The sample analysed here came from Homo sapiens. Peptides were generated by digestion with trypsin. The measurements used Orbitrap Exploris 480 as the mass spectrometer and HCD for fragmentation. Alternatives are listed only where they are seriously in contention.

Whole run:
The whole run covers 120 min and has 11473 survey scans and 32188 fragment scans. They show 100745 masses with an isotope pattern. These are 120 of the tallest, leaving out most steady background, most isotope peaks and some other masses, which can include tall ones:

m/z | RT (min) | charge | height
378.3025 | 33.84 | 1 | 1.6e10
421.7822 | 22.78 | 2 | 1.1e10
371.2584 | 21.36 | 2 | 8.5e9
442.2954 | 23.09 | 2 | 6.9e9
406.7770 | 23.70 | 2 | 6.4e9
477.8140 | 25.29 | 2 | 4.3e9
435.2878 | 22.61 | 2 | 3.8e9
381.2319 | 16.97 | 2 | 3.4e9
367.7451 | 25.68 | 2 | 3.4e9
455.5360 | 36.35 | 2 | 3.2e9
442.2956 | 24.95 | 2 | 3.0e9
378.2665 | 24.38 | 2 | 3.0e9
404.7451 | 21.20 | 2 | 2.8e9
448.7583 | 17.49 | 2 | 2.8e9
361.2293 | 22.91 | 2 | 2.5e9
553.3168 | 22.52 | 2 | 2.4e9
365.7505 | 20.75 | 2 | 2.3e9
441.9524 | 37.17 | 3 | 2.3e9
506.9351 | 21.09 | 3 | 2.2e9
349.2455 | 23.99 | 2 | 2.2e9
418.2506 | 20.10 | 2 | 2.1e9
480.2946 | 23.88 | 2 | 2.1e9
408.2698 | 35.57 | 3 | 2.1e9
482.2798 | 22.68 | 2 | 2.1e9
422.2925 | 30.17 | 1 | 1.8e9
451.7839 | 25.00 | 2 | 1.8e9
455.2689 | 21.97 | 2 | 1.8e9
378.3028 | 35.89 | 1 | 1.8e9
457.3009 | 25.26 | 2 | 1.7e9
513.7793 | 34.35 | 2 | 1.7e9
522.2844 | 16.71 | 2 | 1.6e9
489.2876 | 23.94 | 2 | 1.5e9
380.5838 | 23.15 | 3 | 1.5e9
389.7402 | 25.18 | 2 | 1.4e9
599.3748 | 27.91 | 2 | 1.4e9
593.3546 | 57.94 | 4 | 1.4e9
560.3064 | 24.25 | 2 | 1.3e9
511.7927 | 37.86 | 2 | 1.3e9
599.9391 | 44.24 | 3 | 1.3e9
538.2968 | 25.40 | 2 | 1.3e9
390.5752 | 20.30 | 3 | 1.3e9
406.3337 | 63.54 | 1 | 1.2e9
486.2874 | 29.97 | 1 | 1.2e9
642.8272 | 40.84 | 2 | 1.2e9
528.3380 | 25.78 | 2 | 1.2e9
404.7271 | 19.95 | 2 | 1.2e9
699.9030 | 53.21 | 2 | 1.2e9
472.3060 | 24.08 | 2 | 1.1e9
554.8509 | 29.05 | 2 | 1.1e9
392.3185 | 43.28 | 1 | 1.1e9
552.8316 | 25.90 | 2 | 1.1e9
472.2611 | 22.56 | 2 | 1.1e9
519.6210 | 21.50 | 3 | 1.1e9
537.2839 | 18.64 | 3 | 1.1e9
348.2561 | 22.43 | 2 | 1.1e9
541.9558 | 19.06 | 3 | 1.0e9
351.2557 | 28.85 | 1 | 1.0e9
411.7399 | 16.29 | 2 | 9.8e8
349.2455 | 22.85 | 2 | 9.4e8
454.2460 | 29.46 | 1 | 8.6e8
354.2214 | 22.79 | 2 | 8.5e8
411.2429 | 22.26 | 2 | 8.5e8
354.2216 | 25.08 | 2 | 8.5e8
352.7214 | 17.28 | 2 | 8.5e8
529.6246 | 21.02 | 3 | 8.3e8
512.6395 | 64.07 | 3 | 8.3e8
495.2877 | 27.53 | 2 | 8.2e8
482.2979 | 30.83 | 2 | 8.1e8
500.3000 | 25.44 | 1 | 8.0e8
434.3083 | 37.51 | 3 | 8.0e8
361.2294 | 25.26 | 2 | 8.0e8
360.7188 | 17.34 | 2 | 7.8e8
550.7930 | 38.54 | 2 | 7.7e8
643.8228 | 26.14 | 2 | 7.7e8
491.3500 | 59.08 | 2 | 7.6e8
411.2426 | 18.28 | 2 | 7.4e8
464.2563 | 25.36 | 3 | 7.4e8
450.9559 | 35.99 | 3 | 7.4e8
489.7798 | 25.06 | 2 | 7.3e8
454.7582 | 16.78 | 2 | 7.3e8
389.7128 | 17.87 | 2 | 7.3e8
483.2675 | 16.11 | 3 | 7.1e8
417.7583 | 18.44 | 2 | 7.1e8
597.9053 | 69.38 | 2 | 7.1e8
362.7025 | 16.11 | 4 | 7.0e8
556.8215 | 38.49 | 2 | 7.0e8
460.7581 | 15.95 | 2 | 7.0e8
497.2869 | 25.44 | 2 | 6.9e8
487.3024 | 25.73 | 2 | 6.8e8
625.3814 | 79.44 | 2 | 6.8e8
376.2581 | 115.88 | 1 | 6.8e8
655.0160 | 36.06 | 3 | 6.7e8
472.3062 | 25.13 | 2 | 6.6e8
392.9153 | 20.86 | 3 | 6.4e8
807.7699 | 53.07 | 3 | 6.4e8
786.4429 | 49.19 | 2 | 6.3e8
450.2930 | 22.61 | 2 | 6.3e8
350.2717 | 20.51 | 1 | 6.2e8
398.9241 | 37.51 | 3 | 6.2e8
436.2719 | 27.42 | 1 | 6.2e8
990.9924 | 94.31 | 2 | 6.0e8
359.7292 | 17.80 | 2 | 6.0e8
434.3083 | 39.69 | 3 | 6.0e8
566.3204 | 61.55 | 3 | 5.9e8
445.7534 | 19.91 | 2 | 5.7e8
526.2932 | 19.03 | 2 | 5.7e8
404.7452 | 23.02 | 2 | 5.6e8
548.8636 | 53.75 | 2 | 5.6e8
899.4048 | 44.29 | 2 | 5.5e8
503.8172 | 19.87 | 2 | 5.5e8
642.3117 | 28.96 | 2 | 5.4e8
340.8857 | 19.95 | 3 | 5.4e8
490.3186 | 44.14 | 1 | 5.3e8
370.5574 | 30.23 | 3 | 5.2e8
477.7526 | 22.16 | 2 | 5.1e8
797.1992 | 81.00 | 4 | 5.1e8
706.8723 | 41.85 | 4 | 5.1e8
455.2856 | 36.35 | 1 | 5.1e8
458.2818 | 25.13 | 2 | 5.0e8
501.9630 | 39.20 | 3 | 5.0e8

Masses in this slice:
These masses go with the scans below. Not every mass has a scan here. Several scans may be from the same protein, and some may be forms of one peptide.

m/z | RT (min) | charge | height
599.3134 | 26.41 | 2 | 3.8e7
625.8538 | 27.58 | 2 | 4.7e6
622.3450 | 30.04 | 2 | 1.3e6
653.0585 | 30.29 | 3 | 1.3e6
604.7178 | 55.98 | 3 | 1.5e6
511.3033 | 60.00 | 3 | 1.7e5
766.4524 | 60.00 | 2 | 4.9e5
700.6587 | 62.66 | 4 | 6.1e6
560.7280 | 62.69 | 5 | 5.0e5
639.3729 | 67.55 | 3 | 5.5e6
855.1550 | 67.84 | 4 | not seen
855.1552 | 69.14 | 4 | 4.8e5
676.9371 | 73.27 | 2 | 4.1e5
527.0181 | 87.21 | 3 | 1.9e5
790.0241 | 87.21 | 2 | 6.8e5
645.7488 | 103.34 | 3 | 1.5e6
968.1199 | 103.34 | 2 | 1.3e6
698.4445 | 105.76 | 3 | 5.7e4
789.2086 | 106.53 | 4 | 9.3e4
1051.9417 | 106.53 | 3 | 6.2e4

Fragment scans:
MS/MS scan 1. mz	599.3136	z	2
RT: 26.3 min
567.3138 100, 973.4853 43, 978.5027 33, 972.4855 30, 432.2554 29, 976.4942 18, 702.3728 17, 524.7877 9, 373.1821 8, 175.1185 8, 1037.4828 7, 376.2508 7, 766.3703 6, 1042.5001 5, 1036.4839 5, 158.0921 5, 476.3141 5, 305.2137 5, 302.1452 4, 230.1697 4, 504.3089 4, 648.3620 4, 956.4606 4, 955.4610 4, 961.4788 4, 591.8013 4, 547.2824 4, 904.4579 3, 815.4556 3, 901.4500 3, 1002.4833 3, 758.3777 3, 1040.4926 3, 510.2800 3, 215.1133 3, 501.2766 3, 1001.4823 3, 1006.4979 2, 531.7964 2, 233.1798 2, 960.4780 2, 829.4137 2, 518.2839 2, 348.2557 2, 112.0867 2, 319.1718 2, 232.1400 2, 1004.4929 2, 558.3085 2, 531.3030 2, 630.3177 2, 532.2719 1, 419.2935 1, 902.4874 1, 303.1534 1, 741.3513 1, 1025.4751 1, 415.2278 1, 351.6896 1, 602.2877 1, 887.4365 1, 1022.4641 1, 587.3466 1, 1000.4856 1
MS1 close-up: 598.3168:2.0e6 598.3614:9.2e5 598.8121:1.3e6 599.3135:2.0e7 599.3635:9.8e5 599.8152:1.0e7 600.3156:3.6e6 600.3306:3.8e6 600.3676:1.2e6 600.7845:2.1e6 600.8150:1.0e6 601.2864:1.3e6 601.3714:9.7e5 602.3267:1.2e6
Possible peptides:
1) (tmtpro)-AQM(ox)DLSGR | 0.99
Peak annotations: imm. R-NH3 at 112.0867, y1-NH3+ at 158.0921, y1+ at 175.1185, y2-NH3+ at 215.1133, y2+ at 232.1400, y3-NH3+ at 302.1452, cleaved tag at 305.2137, y3+ at 319.1718, a1+ at 348.2557, b1+ at 376.2508, y4-NH3+ at 415.2278, y4+ at 432.2554, a2+ at 476.3141, b2+ at 504.3089, y5+ at 547.2824, parent-CH4SO++ at 567.3138, b3-CH4SO+ at 587.3466, y6-CH4SO+ at 630.3177, b4-CH4SO+ at 702.3728, y7-CH4SO+ at 758.3777, b4+ at 766.3703, b5-CH4SO+ at 815.4556, b6-CH4SO+ at 902.4874

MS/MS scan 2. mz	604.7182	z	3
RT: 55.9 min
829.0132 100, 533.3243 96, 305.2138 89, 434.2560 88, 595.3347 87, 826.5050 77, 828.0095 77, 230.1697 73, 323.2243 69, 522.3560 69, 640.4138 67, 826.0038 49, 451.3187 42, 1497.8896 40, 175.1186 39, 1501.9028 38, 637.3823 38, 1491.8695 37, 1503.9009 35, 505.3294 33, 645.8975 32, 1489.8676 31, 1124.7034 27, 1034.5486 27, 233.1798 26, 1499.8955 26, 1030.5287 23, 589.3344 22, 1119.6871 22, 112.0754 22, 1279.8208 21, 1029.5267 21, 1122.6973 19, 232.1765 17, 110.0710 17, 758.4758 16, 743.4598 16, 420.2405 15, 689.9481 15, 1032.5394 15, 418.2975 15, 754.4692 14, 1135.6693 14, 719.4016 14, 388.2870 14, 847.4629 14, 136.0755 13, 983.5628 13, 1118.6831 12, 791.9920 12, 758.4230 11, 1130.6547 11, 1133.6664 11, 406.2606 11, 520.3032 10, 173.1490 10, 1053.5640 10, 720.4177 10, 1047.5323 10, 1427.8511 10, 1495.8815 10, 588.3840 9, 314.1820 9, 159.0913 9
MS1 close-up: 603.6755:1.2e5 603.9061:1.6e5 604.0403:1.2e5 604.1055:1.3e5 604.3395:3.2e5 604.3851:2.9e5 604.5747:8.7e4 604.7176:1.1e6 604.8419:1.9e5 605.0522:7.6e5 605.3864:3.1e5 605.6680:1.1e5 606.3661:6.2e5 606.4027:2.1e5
Possible peptides:
1) (tmtpro)-EVPLK(tmtpro)DAK(tmtpro) | 0.99
Peak annotations: cleaved tag at 305.2138, a1+ at 406.2606, b1+ at 434.2560, y1+ at 451.3187, a2+ at 505.3294, y2+ at 522.3560, b2+ at 533.3243, b5++ at 588.3840, y3+ at 637.3823, y6++ at 640.4138, b6++ at 645.8975, y7++ at 689.9481, b4+ at 743.4598, internal PLK(tmtpro)D at 758.4758, y6+ at 1279.8208

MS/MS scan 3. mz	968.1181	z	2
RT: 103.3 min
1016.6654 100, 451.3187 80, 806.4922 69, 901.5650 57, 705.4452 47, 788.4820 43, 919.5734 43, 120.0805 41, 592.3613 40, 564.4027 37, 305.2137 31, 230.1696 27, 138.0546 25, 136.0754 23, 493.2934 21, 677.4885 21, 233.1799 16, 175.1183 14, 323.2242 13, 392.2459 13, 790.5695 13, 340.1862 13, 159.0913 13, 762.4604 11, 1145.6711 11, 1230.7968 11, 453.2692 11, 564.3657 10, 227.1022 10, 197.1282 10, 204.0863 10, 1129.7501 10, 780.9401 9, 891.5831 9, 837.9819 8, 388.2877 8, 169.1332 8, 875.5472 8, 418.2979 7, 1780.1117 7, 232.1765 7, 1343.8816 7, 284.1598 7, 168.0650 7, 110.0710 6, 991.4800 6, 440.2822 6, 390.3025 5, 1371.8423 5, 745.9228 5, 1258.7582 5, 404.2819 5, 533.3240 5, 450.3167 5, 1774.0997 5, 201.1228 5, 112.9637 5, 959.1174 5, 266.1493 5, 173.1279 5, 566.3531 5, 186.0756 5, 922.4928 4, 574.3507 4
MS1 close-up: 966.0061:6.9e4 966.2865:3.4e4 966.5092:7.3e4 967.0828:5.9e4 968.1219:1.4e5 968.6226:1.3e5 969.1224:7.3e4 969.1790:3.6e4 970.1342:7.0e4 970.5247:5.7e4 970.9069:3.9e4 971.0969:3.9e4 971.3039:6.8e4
Possible peptides:
1) (tmtpro)-STVLTIPEIIIK(tmtpro) | 0.99
Peak annotations: internal TV-CO at 173.1279, internal TV at 201.1228, internal PE at 227.1022, cleaved tag at 305.2137, internal IPE at 340.1862, b1+ at 392.2459, y1+ at 451.3187, internal IPEI at 453.2692, b2+ at 493.2934, a3+ at 564.3657, y2+ at 564.4027, internal PEIII at 566.3531, b3-H2O+ at 574.3507, b3+ at 592.3613, y3+ at 677.4885, b4+ at 705.4452, b5-H2O+ at 788.4820, y4+ at 790.5695, b5+ at 806.4922, a6+ at 891.5831, b6-H2O+ at 901.5650, b6+ at 919.5734, parent-H2O++ at 959.1174, y6+ at 1016.6654, y7+ at 1129.7501, b8+ at 1145.6711, y8+ at 1230.7968, b9+ at 1258.7582, y9+ at 1343.8816, b10+ at 1371.8423

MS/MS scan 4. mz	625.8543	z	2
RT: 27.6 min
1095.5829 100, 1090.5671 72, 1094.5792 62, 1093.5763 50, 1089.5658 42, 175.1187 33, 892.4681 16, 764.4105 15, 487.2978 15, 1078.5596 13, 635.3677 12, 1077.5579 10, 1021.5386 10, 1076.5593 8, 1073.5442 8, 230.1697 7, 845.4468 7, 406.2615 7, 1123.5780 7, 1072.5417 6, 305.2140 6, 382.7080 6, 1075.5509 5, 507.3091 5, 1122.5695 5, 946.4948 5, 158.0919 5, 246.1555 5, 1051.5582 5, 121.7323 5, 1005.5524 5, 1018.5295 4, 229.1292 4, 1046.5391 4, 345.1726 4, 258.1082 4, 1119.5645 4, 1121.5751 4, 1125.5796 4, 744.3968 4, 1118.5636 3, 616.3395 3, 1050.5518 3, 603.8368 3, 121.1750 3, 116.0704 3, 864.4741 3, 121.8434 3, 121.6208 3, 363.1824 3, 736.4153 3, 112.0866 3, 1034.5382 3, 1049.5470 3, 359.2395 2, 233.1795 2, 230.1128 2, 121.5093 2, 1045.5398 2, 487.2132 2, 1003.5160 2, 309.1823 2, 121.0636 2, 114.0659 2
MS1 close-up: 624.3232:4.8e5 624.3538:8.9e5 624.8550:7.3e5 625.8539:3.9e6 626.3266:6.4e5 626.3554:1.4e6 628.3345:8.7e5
Possible peptides:
1) (tmtpro)-TTQEQLAR | 0.99
Peak annotations: imm. R-NH3 at 112.0866, y1-NH3+ at 158.0919, y1+ at 175.1187, y2-NH3+ at 229.1292, y2+ at 246.1555, cleaved tag at 305.2140, y3+ at 359.2395, b1+ at 406.2615, internal TQEQ at 487.2132, y4+ at 487.2978, b2+ at 507.3091, y5+ at 616.3395, b3+ at 635.3677, a4+ at 736.4153, y6+ at 744.3968, b4+ at 764.4105, y7+ at 845.4468, a5+ at 864.4741, b5+ at 892.4681, b6+ at 1005.5524

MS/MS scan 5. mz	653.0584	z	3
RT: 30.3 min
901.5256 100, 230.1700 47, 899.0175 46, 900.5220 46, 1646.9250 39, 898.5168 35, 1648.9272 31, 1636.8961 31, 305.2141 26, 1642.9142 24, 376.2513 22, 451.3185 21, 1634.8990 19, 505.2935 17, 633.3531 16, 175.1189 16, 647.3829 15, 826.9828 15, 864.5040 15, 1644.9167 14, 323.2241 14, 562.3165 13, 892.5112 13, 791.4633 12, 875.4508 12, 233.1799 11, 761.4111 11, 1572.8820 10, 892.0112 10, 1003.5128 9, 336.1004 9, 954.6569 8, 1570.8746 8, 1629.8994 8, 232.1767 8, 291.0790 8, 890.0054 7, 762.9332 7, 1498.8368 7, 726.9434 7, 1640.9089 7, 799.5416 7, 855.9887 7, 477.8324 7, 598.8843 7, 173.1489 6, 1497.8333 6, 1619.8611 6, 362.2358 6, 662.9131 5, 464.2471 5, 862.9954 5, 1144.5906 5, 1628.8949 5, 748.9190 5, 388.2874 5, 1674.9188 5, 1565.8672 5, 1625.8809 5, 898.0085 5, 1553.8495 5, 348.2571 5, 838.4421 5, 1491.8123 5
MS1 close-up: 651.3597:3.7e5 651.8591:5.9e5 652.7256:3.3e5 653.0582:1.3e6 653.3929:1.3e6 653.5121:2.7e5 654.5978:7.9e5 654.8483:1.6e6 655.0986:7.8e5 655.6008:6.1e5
Possible peptides:
1) (tmtpro)-AEGAQNQAK(tmtpro)K(tmtpro) | 0.99
Peak annotations: cleaved tag at 305.2141, a1+ at 348.2571, b1+ at 376.2513, y1+ at 451.3185, y3++ at 477.8324, b2+ at 505.2935, b3+ at 562.3165, y5++ at 598.8843, b4+ at 633.3531, parent-NH3+++ at 647.3829, y6++ at 662.9131, y8++ at 726.9434, b5+ at 761.4111, y9++ at 791.4633, b6+ at 875.4508, y3+ at 954.6569, b7+ at 1003.5128

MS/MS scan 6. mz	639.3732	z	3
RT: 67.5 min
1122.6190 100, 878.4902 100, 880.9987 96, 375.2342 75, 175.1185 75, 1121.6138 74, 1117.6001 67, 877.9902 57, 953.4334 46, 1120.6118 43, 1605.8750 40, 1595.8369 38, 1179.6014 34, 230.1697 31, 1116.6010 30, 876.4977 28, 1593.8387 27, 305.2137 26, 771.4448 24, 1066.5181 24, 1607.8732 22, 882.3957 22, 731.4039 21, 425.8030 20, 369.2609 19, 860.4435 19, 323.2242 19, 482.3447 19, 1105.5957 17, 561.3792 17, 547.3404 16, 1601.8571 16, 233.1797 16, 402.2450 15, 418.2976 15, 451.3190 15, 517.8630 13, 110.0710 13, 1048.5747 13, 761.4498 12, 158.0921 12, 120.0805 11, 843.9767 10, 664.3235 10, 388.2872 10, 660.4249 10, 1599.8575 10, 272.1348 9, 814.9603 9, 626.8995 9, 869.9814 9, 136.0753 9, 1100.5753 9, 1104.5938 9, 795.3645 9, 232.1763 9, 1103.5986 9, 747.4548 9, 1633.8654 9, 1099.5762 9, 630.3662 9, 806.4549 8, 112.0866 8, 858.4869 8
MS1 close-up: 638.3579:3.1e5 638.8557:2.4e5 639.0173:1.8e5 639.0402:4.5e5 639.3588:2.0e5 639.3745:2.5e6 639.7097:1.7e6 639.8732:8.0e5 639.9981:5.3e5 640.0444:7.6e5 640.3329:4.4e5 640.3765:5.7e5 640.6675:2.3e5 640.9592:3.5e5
Possible peptides:
1) (tmtpro)-K(tmtpro)LIASMSSDSLR | 0.99
Peak annotations: imm. R-NH3 at 112.0866, y1-NH3+ at 158.0921, y1+ at 175.1185, cleaved tag at 305.2137, b1++ at 369.2609, y3+ at 375.2342, b2++ at 425.8030, b3++ at 482.3447, b4++ at 517.8630, b5++ at 561.3792, b6++ at 626.8995, y6+ at 664.3235, b9++ at 771.4448, y7+ at 795.3645, b10-NH3++ at 806.4549, b10++ at 814.9603, y8+ at 882.3957, y9+ at 953.4334, y10+ at 1066.5181, y11+ at 1179.6014

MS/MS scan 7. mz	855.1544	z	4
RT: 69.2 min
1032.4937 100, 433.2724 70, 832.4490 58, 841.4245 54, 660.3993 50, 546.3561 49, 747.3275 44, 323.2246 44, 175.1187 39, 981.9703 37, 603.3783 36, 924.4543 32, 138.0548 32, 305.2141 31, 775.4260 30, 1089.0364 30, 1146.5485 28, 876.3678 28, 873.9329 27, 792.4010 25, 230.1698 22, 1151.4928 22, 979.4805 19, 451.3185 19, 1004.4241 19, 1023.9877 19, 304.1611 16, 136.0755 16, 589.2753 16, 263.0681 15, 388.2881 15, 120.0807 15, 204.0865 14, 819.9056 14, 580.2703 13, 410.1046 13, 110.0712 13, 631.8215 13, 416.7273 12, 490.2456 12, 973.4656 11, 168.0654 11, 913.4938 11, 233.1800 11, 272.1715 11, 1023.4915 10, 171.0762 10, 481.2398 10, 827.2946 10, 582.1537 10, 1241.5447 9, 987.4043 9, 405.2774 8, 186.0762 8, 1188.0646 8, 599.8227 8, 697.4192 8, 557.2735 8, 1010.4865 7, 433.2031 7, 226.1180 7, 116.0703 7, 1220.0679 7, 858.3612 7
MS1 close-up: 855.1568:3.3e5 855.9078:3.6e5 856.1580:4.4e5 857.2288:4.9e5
Possible peptides:
1) (tmtpro)-QIGGDGM(ox)M(ox)DITDTYK(tmtpro)FQEGQEEER | 0.99
Peak annotations: imm. F at 120.0807, imm. Y at 136.0755, y1+ at 175.1187, internal M(ox)D at 263.0681, y2+ at 304.1611, cleaved tag at 305.2141, a1+ at 405.2774, internal M(ox)M(ox)D at 410.1046, y3+ at 433.2031, b1+ at 433.2724, b2+ at 546.3561, b3+ at 603.3783, b4+ at 660.3993, internal TYK(tmtpro) at 697.4192, y6+ at 747.3275, b5+ at 775.4260, y10++ at 792.4010, b6+ at 832.4490, y7-H2O+ at 858.3612, y11++ at 873.9329, y7+ at 876.3678, y12++ at 924.4543, y13-NH3++ at 973.4656, b7+ at 979.4805, y13++ at 981.9703, y8-NH3+ at 987.4043, y8+ at 1004.4241, y14-H2O++ at 1023.4915, y14-NH3++ at 1023.9877, y14++ at 1032.4937, y15++ at 1089.0364, y16++ at 1146.5485, y9+ at 1151.4928, y17-CH4SO++ at 1188.0646, y17++ at 1220.0679, b9+ at 1241.5447

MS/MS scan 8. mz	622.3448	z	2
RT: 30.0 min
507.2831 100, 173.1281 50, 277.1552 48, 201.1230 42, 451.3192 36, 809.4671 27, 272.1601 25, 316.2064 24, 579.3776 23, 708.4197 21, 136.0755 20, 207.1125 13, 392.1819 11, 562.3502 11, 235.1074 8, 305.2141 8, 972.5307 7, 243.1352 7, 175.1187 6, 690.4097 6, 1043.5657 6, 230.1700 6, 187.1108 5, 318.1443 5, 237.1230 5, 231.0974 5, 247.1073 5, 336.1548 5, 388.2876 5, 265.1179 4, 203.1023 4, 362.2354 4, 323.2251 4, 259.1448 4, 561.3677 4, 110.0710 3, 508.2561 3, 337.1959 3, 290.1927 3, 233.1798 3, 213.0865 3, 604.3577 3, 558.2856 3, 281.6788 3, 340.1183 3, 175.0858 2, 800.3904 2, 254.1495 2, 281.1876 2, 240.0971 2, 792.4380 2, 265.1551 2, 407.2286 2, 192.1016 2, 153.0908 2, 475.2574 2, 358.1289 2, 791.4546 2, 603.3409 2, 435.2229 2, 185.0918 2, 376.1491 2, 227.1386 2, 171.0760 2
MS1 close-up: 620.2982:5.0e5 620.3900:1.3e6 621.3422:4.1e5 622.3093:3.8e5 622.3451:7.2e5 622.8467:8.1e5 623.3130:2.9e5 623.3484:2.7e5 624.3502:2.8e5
Possible peptides:
1) TVAYTEQK(tmtpro) | 0.99
Peak annotations: imm. Y at 136.0755, a2+ at 173.1281, b2+ at 201.1230, internal TE-CO at 203.1023, internal AY-CO at 207.1125, internal TE-H2O at 213.0865, internal TE at 231.0974, internal AY at 235.1074, internal YT-CO at 237.1230, internal YT-H2O at 247.1073, b3-H2O+ at 254.1495, internal YT at 265.1179, b3+ at 272.1601, cleaved tag at 305.2141, internal AYT-H2O at 318.1443, internal AYT at 336.1548, a4+ at 407.2286, b4+ at 435.2229, y1+ at 451.3192, y2-H2O+ at 561.3677, y2-NH3+ at 562.3502, y2+ at 579.3776, y3-H2O+ at 690.4097, y3+ at 708.4197, y4-H2O+ at 791.4546, y4-NH3+ at 792.4380, y4+ at 809.4671, y5+ at 972.5307, y6+ at 1043.5657

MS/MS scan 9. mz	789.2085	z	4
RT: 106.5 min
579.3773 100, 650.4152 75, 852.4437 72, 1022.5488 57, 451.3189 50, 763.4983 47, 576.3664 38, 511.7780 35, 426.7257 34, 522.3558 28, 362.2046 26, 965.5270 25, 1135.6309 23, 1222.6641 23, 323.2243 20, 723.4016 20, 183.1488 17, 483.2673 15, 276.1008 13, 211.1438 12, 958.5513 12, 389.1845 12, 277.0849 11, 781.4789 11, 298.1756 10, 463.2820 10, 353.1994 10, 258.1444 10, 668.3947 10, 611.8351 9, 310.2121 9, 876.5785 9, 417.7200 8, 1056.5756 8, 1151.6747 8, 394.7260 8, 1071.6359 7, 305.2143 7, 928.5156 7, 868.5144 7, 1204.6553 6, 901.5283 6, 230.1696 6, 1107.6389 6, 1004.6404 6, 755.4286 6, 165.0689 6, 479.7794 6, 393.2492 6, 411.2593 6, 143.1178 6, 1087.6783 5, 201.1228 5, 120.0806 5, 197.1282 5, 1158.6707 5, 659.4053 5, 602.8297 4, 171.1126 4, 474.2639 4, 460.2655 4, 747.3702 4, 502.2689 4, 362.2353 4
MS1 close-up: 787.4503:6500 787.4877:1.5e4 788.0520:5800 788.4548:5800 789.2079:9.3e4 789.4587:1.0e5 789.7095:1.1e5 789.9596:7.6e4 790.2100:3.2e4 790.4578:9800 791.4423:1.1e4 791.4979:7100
Possible peptides:
1) (tmtpro)-GTLM(ox)ELGISPIVTSGLIM(ox)QLLAGAK(tmtpro) | 0.99
Peak annotations: internal LG-CO at 143.1178, internal LG at 171.1126, internal PI-CO at 183.1488, internal IS at 201.1228, internal PI at 211.1438, internal GIS at 258.1444, internal M(ox)Q at 276.1008, internal M(ox)E at 277.0849, internal ISP at 298.1756, cleaved tag at 305.2143, internal PIV at 310.2121, b1+ at 362.2353, internal IM(ox)Q at 389.1845, internal ISPI at 411.2593, y1+ at 451.3189, b2+ at 463.2820, internal LIM(ox)Q at 502.2689, y2+ at 522.3558, b3+ at 576.3664, y3+ at 579.3773, y4+ at 650.4152, b4-CH4SO+ at 659.4053, b4+ at 723.4016, y5+ at 763.4983, b5+ at 852.4437, y6+ at 876.5785, b6-CH4SO+ at 901.5283, b7-CH4SO+ at 958.5513, b6+ at 965.5270, y7+ at 1004.6404, b7+ at 1022.5488, b8-CH4SO+ at 1071.6359, y8-CH4SO+ at 1087.6783, a8+ at 1107.6389, b8+ at 1135.6309, y8+ at 1151.6747, b9-CH4SO+ at 1158.6707, b9-H2O+ at 1204.6553, b9+ at 1222.6641

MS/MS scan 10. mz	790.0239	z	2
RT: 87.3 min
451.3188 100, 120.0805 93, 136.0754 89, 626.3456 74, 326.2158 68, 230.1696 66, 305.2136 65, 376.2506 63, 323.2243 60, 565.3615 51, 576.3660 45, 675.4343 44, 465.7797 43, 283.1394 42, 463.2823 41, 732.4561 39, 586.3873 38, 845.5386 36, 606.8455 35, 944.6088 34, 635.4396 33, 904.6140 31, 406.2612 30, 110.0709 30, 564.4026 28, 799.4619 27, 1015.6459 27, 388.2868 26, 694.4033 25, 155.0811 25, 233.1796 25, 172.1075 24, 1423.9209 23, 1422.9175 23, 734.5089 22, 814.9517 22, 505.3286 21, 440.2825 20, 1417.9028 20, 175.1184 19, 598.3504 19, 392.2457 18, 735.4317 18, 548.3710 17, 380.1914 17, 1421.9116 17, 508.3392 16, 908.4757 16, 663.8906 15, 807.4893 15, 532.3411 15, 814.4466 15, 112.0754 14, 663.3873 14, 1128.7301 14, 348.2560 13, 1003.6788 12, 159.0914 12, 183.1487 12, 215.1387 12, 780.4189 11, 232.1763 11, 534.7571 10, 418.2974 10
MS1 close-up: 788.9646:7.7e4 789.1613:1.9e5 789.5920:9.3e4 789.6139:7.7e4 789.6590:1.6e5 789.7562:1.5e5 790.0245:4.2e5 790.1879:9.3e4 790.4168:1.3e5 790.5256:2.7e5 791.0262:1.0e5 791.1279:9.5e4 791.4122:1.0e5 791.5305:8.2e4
Possible peptides:
1) (tmtpro)-TVAVGIVAIK(tmtpro) | 0.99
Peak annotations: cleaved tag at 305.2136, b1+ at 406.2612, y1+ at 451.3188, b2+ at 505.3286, a3+ at 548.3710, y2+ at 564.4026, b3+ at 576.3660, y3+ at 635.4396, b4+ at 675.4343, b5+ at 732.4561, y4+ at 734.5089, b6+ at 845.5386, y6+ at 904.6140, b7+ at 944.6088, y7+ at 1003.6788, b8+ at 1015.6459, b9+ at 1128.7301

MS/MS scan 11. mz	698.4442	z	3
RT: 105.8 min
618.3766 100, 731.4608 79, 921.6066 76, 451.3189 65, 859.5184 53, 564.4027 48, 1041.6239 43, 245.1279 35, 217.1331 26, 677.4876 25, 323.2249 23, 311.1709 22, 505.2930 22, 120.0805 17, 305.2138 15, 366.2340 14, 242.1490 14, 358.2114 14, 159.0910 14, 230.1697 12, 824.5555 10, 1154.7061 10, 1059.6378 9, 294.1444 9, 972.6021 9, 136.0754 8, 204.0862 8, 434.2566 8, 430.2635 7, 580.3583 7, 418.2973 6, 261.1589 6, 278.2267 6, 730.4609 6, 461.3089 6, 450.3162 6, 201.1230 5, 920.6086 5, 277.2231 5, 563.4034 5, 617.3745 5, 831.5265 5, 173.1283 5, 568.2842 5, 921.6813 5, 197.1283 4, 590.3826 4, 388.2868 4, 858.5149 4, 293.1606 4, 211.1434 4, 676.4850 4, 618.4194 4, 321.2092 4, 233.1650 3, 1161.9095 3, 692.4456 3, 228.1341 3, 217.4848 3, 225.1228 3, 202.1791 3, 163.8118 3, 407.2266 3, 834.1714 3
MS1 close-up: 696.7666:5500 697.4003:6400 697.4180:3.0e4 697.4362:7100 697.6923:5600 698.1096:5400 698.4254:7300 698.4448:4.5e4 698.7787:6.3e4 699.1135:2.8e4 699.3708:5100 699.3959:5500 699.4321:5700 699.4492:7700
Possible peptides:
1) (tmtpro)-EALLQISIPFLLK(tmtpro) | 0.99
Peak annotations: imm. F at 120.0805, internal IS-CO at 173.1283, internal IS at 201.1230, internal IP at 211.1434, internal PF-CO at 217.1331, internal FL-CO at 233.1650, internal LQ at 242.1490, internal PF at 245.1279, internal FL at 261.1589, cleaved tag at 305.2138, internal IPF at 358.2114, b1+ at 434.2566, y1+ at 451.3189, y5++ at 461.3089, b2+ at 505.2930, y2+ at 564.4027, a3+ at 590.3826, b3+ at 618.3766, y3+ at 677.4876, parent-H2O+++ at 692.4456, b4+ at 731.4608, y4+ at 824.5555, a5+ at 831.5265, b5+ at 859.5184, y5+ at 921.6066, b6+ at 972.6021, b7-H2O+ at 1041.6239, b7+ at 1059.6378, b8-H2O+ at 1154.7061

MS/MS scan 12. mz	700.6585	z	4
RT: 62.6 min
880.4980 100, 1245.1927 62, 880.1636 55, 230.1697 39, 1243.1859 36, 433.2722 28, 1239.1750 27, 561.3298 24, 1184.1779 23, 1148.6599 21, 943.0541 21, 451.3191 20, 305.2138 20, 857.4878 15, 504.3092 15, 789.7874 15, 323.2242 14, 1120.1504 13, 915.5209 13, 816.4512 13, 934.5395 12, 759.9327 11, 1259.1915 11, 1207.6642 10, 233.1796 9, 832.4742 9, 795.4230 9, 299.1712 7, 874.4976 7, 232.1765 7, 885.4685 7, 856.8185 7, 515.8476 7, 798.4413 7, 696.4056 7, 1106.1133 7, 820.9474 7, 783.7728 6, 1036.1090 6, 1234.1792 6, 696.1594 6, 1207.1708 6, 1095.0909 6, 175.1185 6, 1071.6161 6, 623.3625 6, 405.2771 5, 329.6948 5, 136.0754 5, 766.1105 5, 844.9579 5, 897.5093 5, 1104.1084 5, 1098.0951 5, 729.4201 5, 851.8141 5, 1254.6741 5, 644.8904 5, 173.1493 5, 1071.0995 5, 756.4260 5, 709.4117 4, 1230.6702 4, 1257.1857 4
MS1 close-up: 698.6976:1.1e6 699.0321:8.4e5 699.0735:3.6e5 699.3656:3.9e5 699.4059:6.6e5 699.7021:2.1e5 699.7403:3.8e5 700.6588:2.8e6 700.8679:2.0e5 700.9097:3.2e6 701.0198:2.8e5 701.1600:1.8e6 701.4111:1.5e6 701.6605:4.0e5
Possible peptides:
1) (tmtpro)-QAGPASVPLRTEEEFK(tmtpro)K(tmtpro) | 0.99
Peak annotations: cleaved tag at 305.2138, a1+ at 405.2771, b1+ at 433.2722, y1+ at 451.3191, b2+ at 504.3092, y3++ at 515.8476, b3+ at 561.3298, y5++ at 644.8904, parent-H2O++++ at 696.1594, parent-NH3++++ at 696.4056, y6++ at 709.4117, b5+ at 729.4201, b12++ at 756.4260, y7++ at 759.9327, y15+++ at 766.1105, b16+++ at 783.7728, y16+++ at 789.7874, b6-H2O+ at 798.4413, b6+ at 816.4512, b13++ at 820.9474, b14++ at 885.4685, b7-H2O+ at 897.5093, b7+ at 915.5209, y10-NH3++ at 934.5395, y10++ at 943.0541, y12++ at 1036.1090, y13++ at 1071.6161, y14++ at 1120.1504, y15++ at 1148.6599, y16++ at 1184.1779

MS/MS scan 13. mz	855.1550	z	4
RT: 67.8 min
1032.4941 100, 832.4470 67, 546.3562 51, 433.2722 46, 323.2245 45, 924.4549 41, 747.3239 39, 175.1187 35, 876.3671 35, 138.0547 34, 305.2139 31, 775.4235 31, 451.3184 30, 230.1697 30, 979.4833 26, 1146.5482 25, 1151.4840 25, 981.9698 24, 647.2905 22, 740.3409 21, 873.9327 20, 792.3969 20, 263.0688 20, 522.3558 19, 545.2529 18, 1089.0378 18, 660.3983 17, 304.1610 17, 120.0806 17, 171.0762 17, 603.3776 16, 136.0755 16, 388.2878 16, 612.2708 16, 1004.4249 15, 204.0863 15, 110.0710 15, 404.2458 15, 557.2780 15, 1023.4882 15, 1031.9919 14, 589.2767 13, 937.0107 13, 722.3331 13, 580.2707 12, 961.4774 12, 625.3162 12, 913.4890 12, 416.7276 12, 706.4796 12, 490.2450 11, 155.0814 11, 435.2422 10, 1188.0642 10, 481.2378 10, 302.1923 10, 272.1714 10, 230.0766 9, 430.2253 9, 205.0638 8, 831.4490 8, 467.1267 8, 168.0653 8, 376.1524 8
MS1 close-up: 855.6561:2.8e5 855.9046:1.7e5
The same precursor as scan 7. Recurring here: scan 7's y9+, y10++, y11++, y12++, y13++, y14++, y15++ and y16++.
Possible peptides:
1) (tmtpro)-QIGGDGM(ox)M(ox)DITDTYK(tmtpro)FQEGQEEER | 0.99
Peak annotations: imm. F at 120.0806, imm. Y at 136.0755, y1+ at 175.1187, internal GM(ox) at 205.0638, internal GGD at 230.0766, internal M(ox)D at 263.0688, y2+ at 304.1610, cleaved tag at 305.2139, internal M(ox)DI at 376.1524, b1+ at 433.2722, internal DGM(ox)M(ox) at 467.1267, b2+ at 546.3562, b3+ at 603.3776, b4+ at 660.3983, y6+ at 747.3239, b5+ at 775.4235, y10++ at 792.3969, b6+ at 832.4470, y11++ at 873.9327, y7+ at 876.3671, y12++ at 924.4549, b7-H2O+ at 961.4774, b7+ at 979.4833, y13++ at 981.9698, y8+ at 1004.4249, y14-H2O++ at 1023.4882, y14++ at 1032.4941, y15++ at 1089.0378, y16++ at 1146.5482, y9+ at 1151.4840

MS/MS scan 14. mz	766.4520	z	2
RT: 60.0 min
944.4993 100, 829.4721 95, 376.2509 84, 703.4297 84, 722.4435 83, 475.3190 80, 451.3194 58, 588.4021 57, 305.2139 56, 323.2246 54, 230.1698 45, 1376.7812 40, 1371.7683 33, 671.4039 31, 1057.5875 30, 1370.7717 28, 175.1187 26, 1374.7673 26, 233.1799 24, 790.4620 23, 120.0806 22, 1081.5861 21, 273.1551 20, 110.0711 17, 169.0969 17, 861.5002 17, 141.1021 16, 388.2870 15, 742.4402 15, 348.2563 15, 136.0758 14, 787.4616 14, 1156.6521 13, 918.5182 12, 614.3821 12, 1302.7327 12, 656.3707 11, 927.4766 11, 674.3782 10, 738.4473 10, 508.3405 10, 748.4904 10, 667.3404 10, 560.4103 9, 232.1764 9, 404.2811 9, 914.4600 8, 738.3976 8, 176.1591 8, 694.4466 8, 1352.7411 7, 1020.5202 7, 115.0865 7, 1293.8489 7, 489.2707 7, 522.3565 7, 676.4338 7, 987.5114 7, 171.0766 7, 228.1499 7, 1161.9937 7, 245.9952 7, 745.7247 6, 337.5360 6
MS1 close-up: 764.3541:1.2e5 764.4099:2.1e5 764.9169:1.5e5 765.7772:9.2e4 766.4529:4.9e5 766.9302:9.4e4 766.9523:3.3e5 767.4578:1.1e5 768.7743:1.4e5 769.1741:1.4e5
Possible peptides:
1) (tmtpro)-AVIN(deam)SAGYK(tmtpro) | 0.99
Peak annotations: imm. Y at 136.0758, cleaved tag at 305.2139, a1+ at 348.2563, b1+ at 376.2509, y1+ at 451.3194, b2+ at 475.3190, a3+ at 560.4103, b3+ at 588.4021, y2+ at 614.3821, y3+ at 671.4039, b4+ at 703.4297, y4+ at 742.4402, b5+ at 790.4620, y5+ at 829.4721, b6+ at 861.5002, b7+ at 918.5182, y6-NH3+ at 927.4766, y6+ at 944.4993, y7+ at 1057.5875, b8+ at 1081.5861, y8+ at 1156.6521

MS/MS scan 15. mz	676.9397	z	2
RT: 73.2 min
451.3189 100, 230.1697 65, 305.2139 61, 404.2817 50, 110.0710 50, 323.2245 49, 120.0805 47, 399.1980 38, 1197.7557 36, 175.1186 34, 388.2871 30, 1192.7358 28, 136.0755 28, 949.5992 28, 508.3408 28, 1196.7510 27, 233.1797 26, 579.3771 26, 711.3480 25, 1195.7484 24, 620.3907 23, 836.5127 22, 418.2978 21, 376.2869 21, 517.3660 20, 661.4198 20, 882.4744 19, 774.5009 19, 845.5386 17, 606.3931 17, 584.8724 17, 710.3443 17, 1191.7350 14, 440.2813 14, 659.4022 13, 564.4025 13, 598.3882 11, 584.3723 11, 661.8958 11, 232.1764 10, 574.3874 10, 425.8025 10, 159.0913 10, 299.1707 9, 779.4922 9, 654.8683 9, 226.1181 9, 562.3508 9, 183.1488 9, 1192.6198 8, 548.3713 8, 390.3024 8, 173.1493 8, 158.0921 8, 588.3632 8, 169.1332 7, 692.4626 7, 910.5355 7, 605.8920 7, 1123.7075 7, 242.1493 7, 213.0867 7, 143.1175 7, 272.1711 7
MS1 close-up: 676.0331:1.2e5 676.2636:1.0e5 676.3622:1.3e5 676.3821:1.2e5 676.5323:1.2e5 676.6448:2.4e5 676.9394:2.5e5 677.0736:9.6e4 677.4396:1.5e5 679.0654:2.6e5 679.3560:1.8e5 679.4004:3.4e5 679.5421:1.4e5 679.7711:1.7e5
Possible peptides:
1) (tmtpro)-VLGSIAGK(tmtpro) | 0.99
Peak annotations: internal IAG at 242.1493, cleaved tag at 305.2139, a1+ at 376.2869, b1+ at 404.2817, y1+ at 451.3189, y2+ at 508.3408, b2+ at 517.3660, y3-NH3+ at 562.3508, b3+ at 574.3874, y3+ at 579.3771, b4+ at 661.4198, y4+ at 692.4626, b5+ at 774.5009, y5+ at 779.4922, y6+ at 836.5127, b6+ at 845.5386, y7+ at 949.5992

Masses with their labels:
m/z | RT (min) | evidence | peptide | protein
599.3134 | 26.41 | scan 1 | (tmtpro)-AQM(ox)DLSGR | F13A1
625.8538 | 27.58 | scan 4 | (tmtpro)-TTQEQLAR | RRBP1
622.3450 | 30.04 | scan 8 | TVAYTEQK(tmtpro) | PDIA3
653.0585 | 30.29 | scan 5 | (tmtpro)-AEGAQNQAK(tmtpro)K(tmtpro) | RRBP1
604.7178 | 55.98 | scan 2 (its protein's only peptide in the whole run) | (tmtpro)-EVPLK(tmtpro)DAK(tmtpro) | RAB31 (rests on one peptide)
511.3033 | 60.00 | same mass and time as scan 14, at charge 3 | (tmtpro)-AVIN(deam)SAGYK(tmtpro) | NIBAN2
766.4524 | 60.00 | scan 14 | (tmtpro)-AVIN(deam)SAGYK(tmtpro) | NIBAN2
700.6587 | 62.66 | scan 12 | (tmtpro)-QAGPASVPLRTEEEFK(tmtpro)K(tmtpro) | PDIA3
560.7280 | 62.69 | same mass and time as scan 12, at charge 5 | (tmtpro)-QAGPASVPLRTEEEFK(tmtpro)K(tmtpro) | PDIA3
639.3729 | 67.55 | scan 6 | (tmtpro)-K(tmtpro)LIASMSSDSLR | F13A1
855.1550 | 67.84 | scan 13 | (tmtpro)-QIGGDGM(ox)M(ox)DITDTYK(tmtpro)FQEGQEEER | F13A1
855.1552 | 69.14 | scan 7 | (tmtpro)-QIGGDGM(ox)M(ox)DITDTYK(tmtpro)FQEGQEEER | F13A1
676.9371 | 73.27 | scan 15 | (tmtpro)-VLGSIAGK(tmtpro) | ITPR1
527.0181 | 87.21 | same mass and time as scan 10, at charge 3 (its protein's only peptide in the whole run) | (tmtpro)-TVAVGIVAIK(tmtpro) | FGF7 (rests on one peptide)
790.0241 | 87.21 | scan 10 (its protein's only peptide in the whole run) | (tmtpro)-TVAVGIVAIK(tmtpro) | FGF7 (rests on one peptide)
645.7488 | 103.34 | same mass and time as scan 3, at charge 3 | (tmtpro)-STVLTIPEIIIK(tmtpro) | F13A1
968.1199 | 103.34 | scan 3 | (tmtpro)-STVLTIPEIIIK(tmtpro) | F13A1
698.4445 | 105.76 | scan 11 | (tmtpro)-EALLQISIPFLLK(tmtpro) | NIBAN2
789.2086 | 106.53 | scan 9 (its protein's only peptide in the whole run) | (tmtpro)-GTLM(ox)ELGISPIVTSGLIM(ox)QLLAGAK(tmtpro) | SEC61A2 (or a close relative) (rests on one peptide)
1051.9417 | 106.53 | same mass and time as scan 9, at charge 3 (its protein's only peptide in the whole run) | (tmtpro)-GTLM(ox)ELGISPIVTSGLIM(ox)QLLAGAK(tmtpro) | SEC61A2 (or a close relative) (rests on one peptide)

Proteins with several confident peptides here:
- Scans 1, 3, 6, 7 and 13: 4 peptides of Coagulation factor XIII A chain (F13A1, P00488). These scans cover residues 246-253, 469-492, 625-636 and 705-716 of its 732 residues.
- Scans 4 and 5: 2 peptides of Ribosome-binding protein 1 (RRBP1, Q9P2E9). These scans cover residues 292-301 and 1376-1383 of its 1410 residues.
- Scans 8 and 12: 2 peptides of Protein disulfide-isomerase A3 (PDIA3, P30101). These scans cover residues 131-147 and 219-226 of its 505 residues.
- Scans 11 and 14: 2 peptides of Protein Niban 2 (NIBAN2, Q96TA1). These scans cover residues 115-123 and 494-506 of its 746 residues.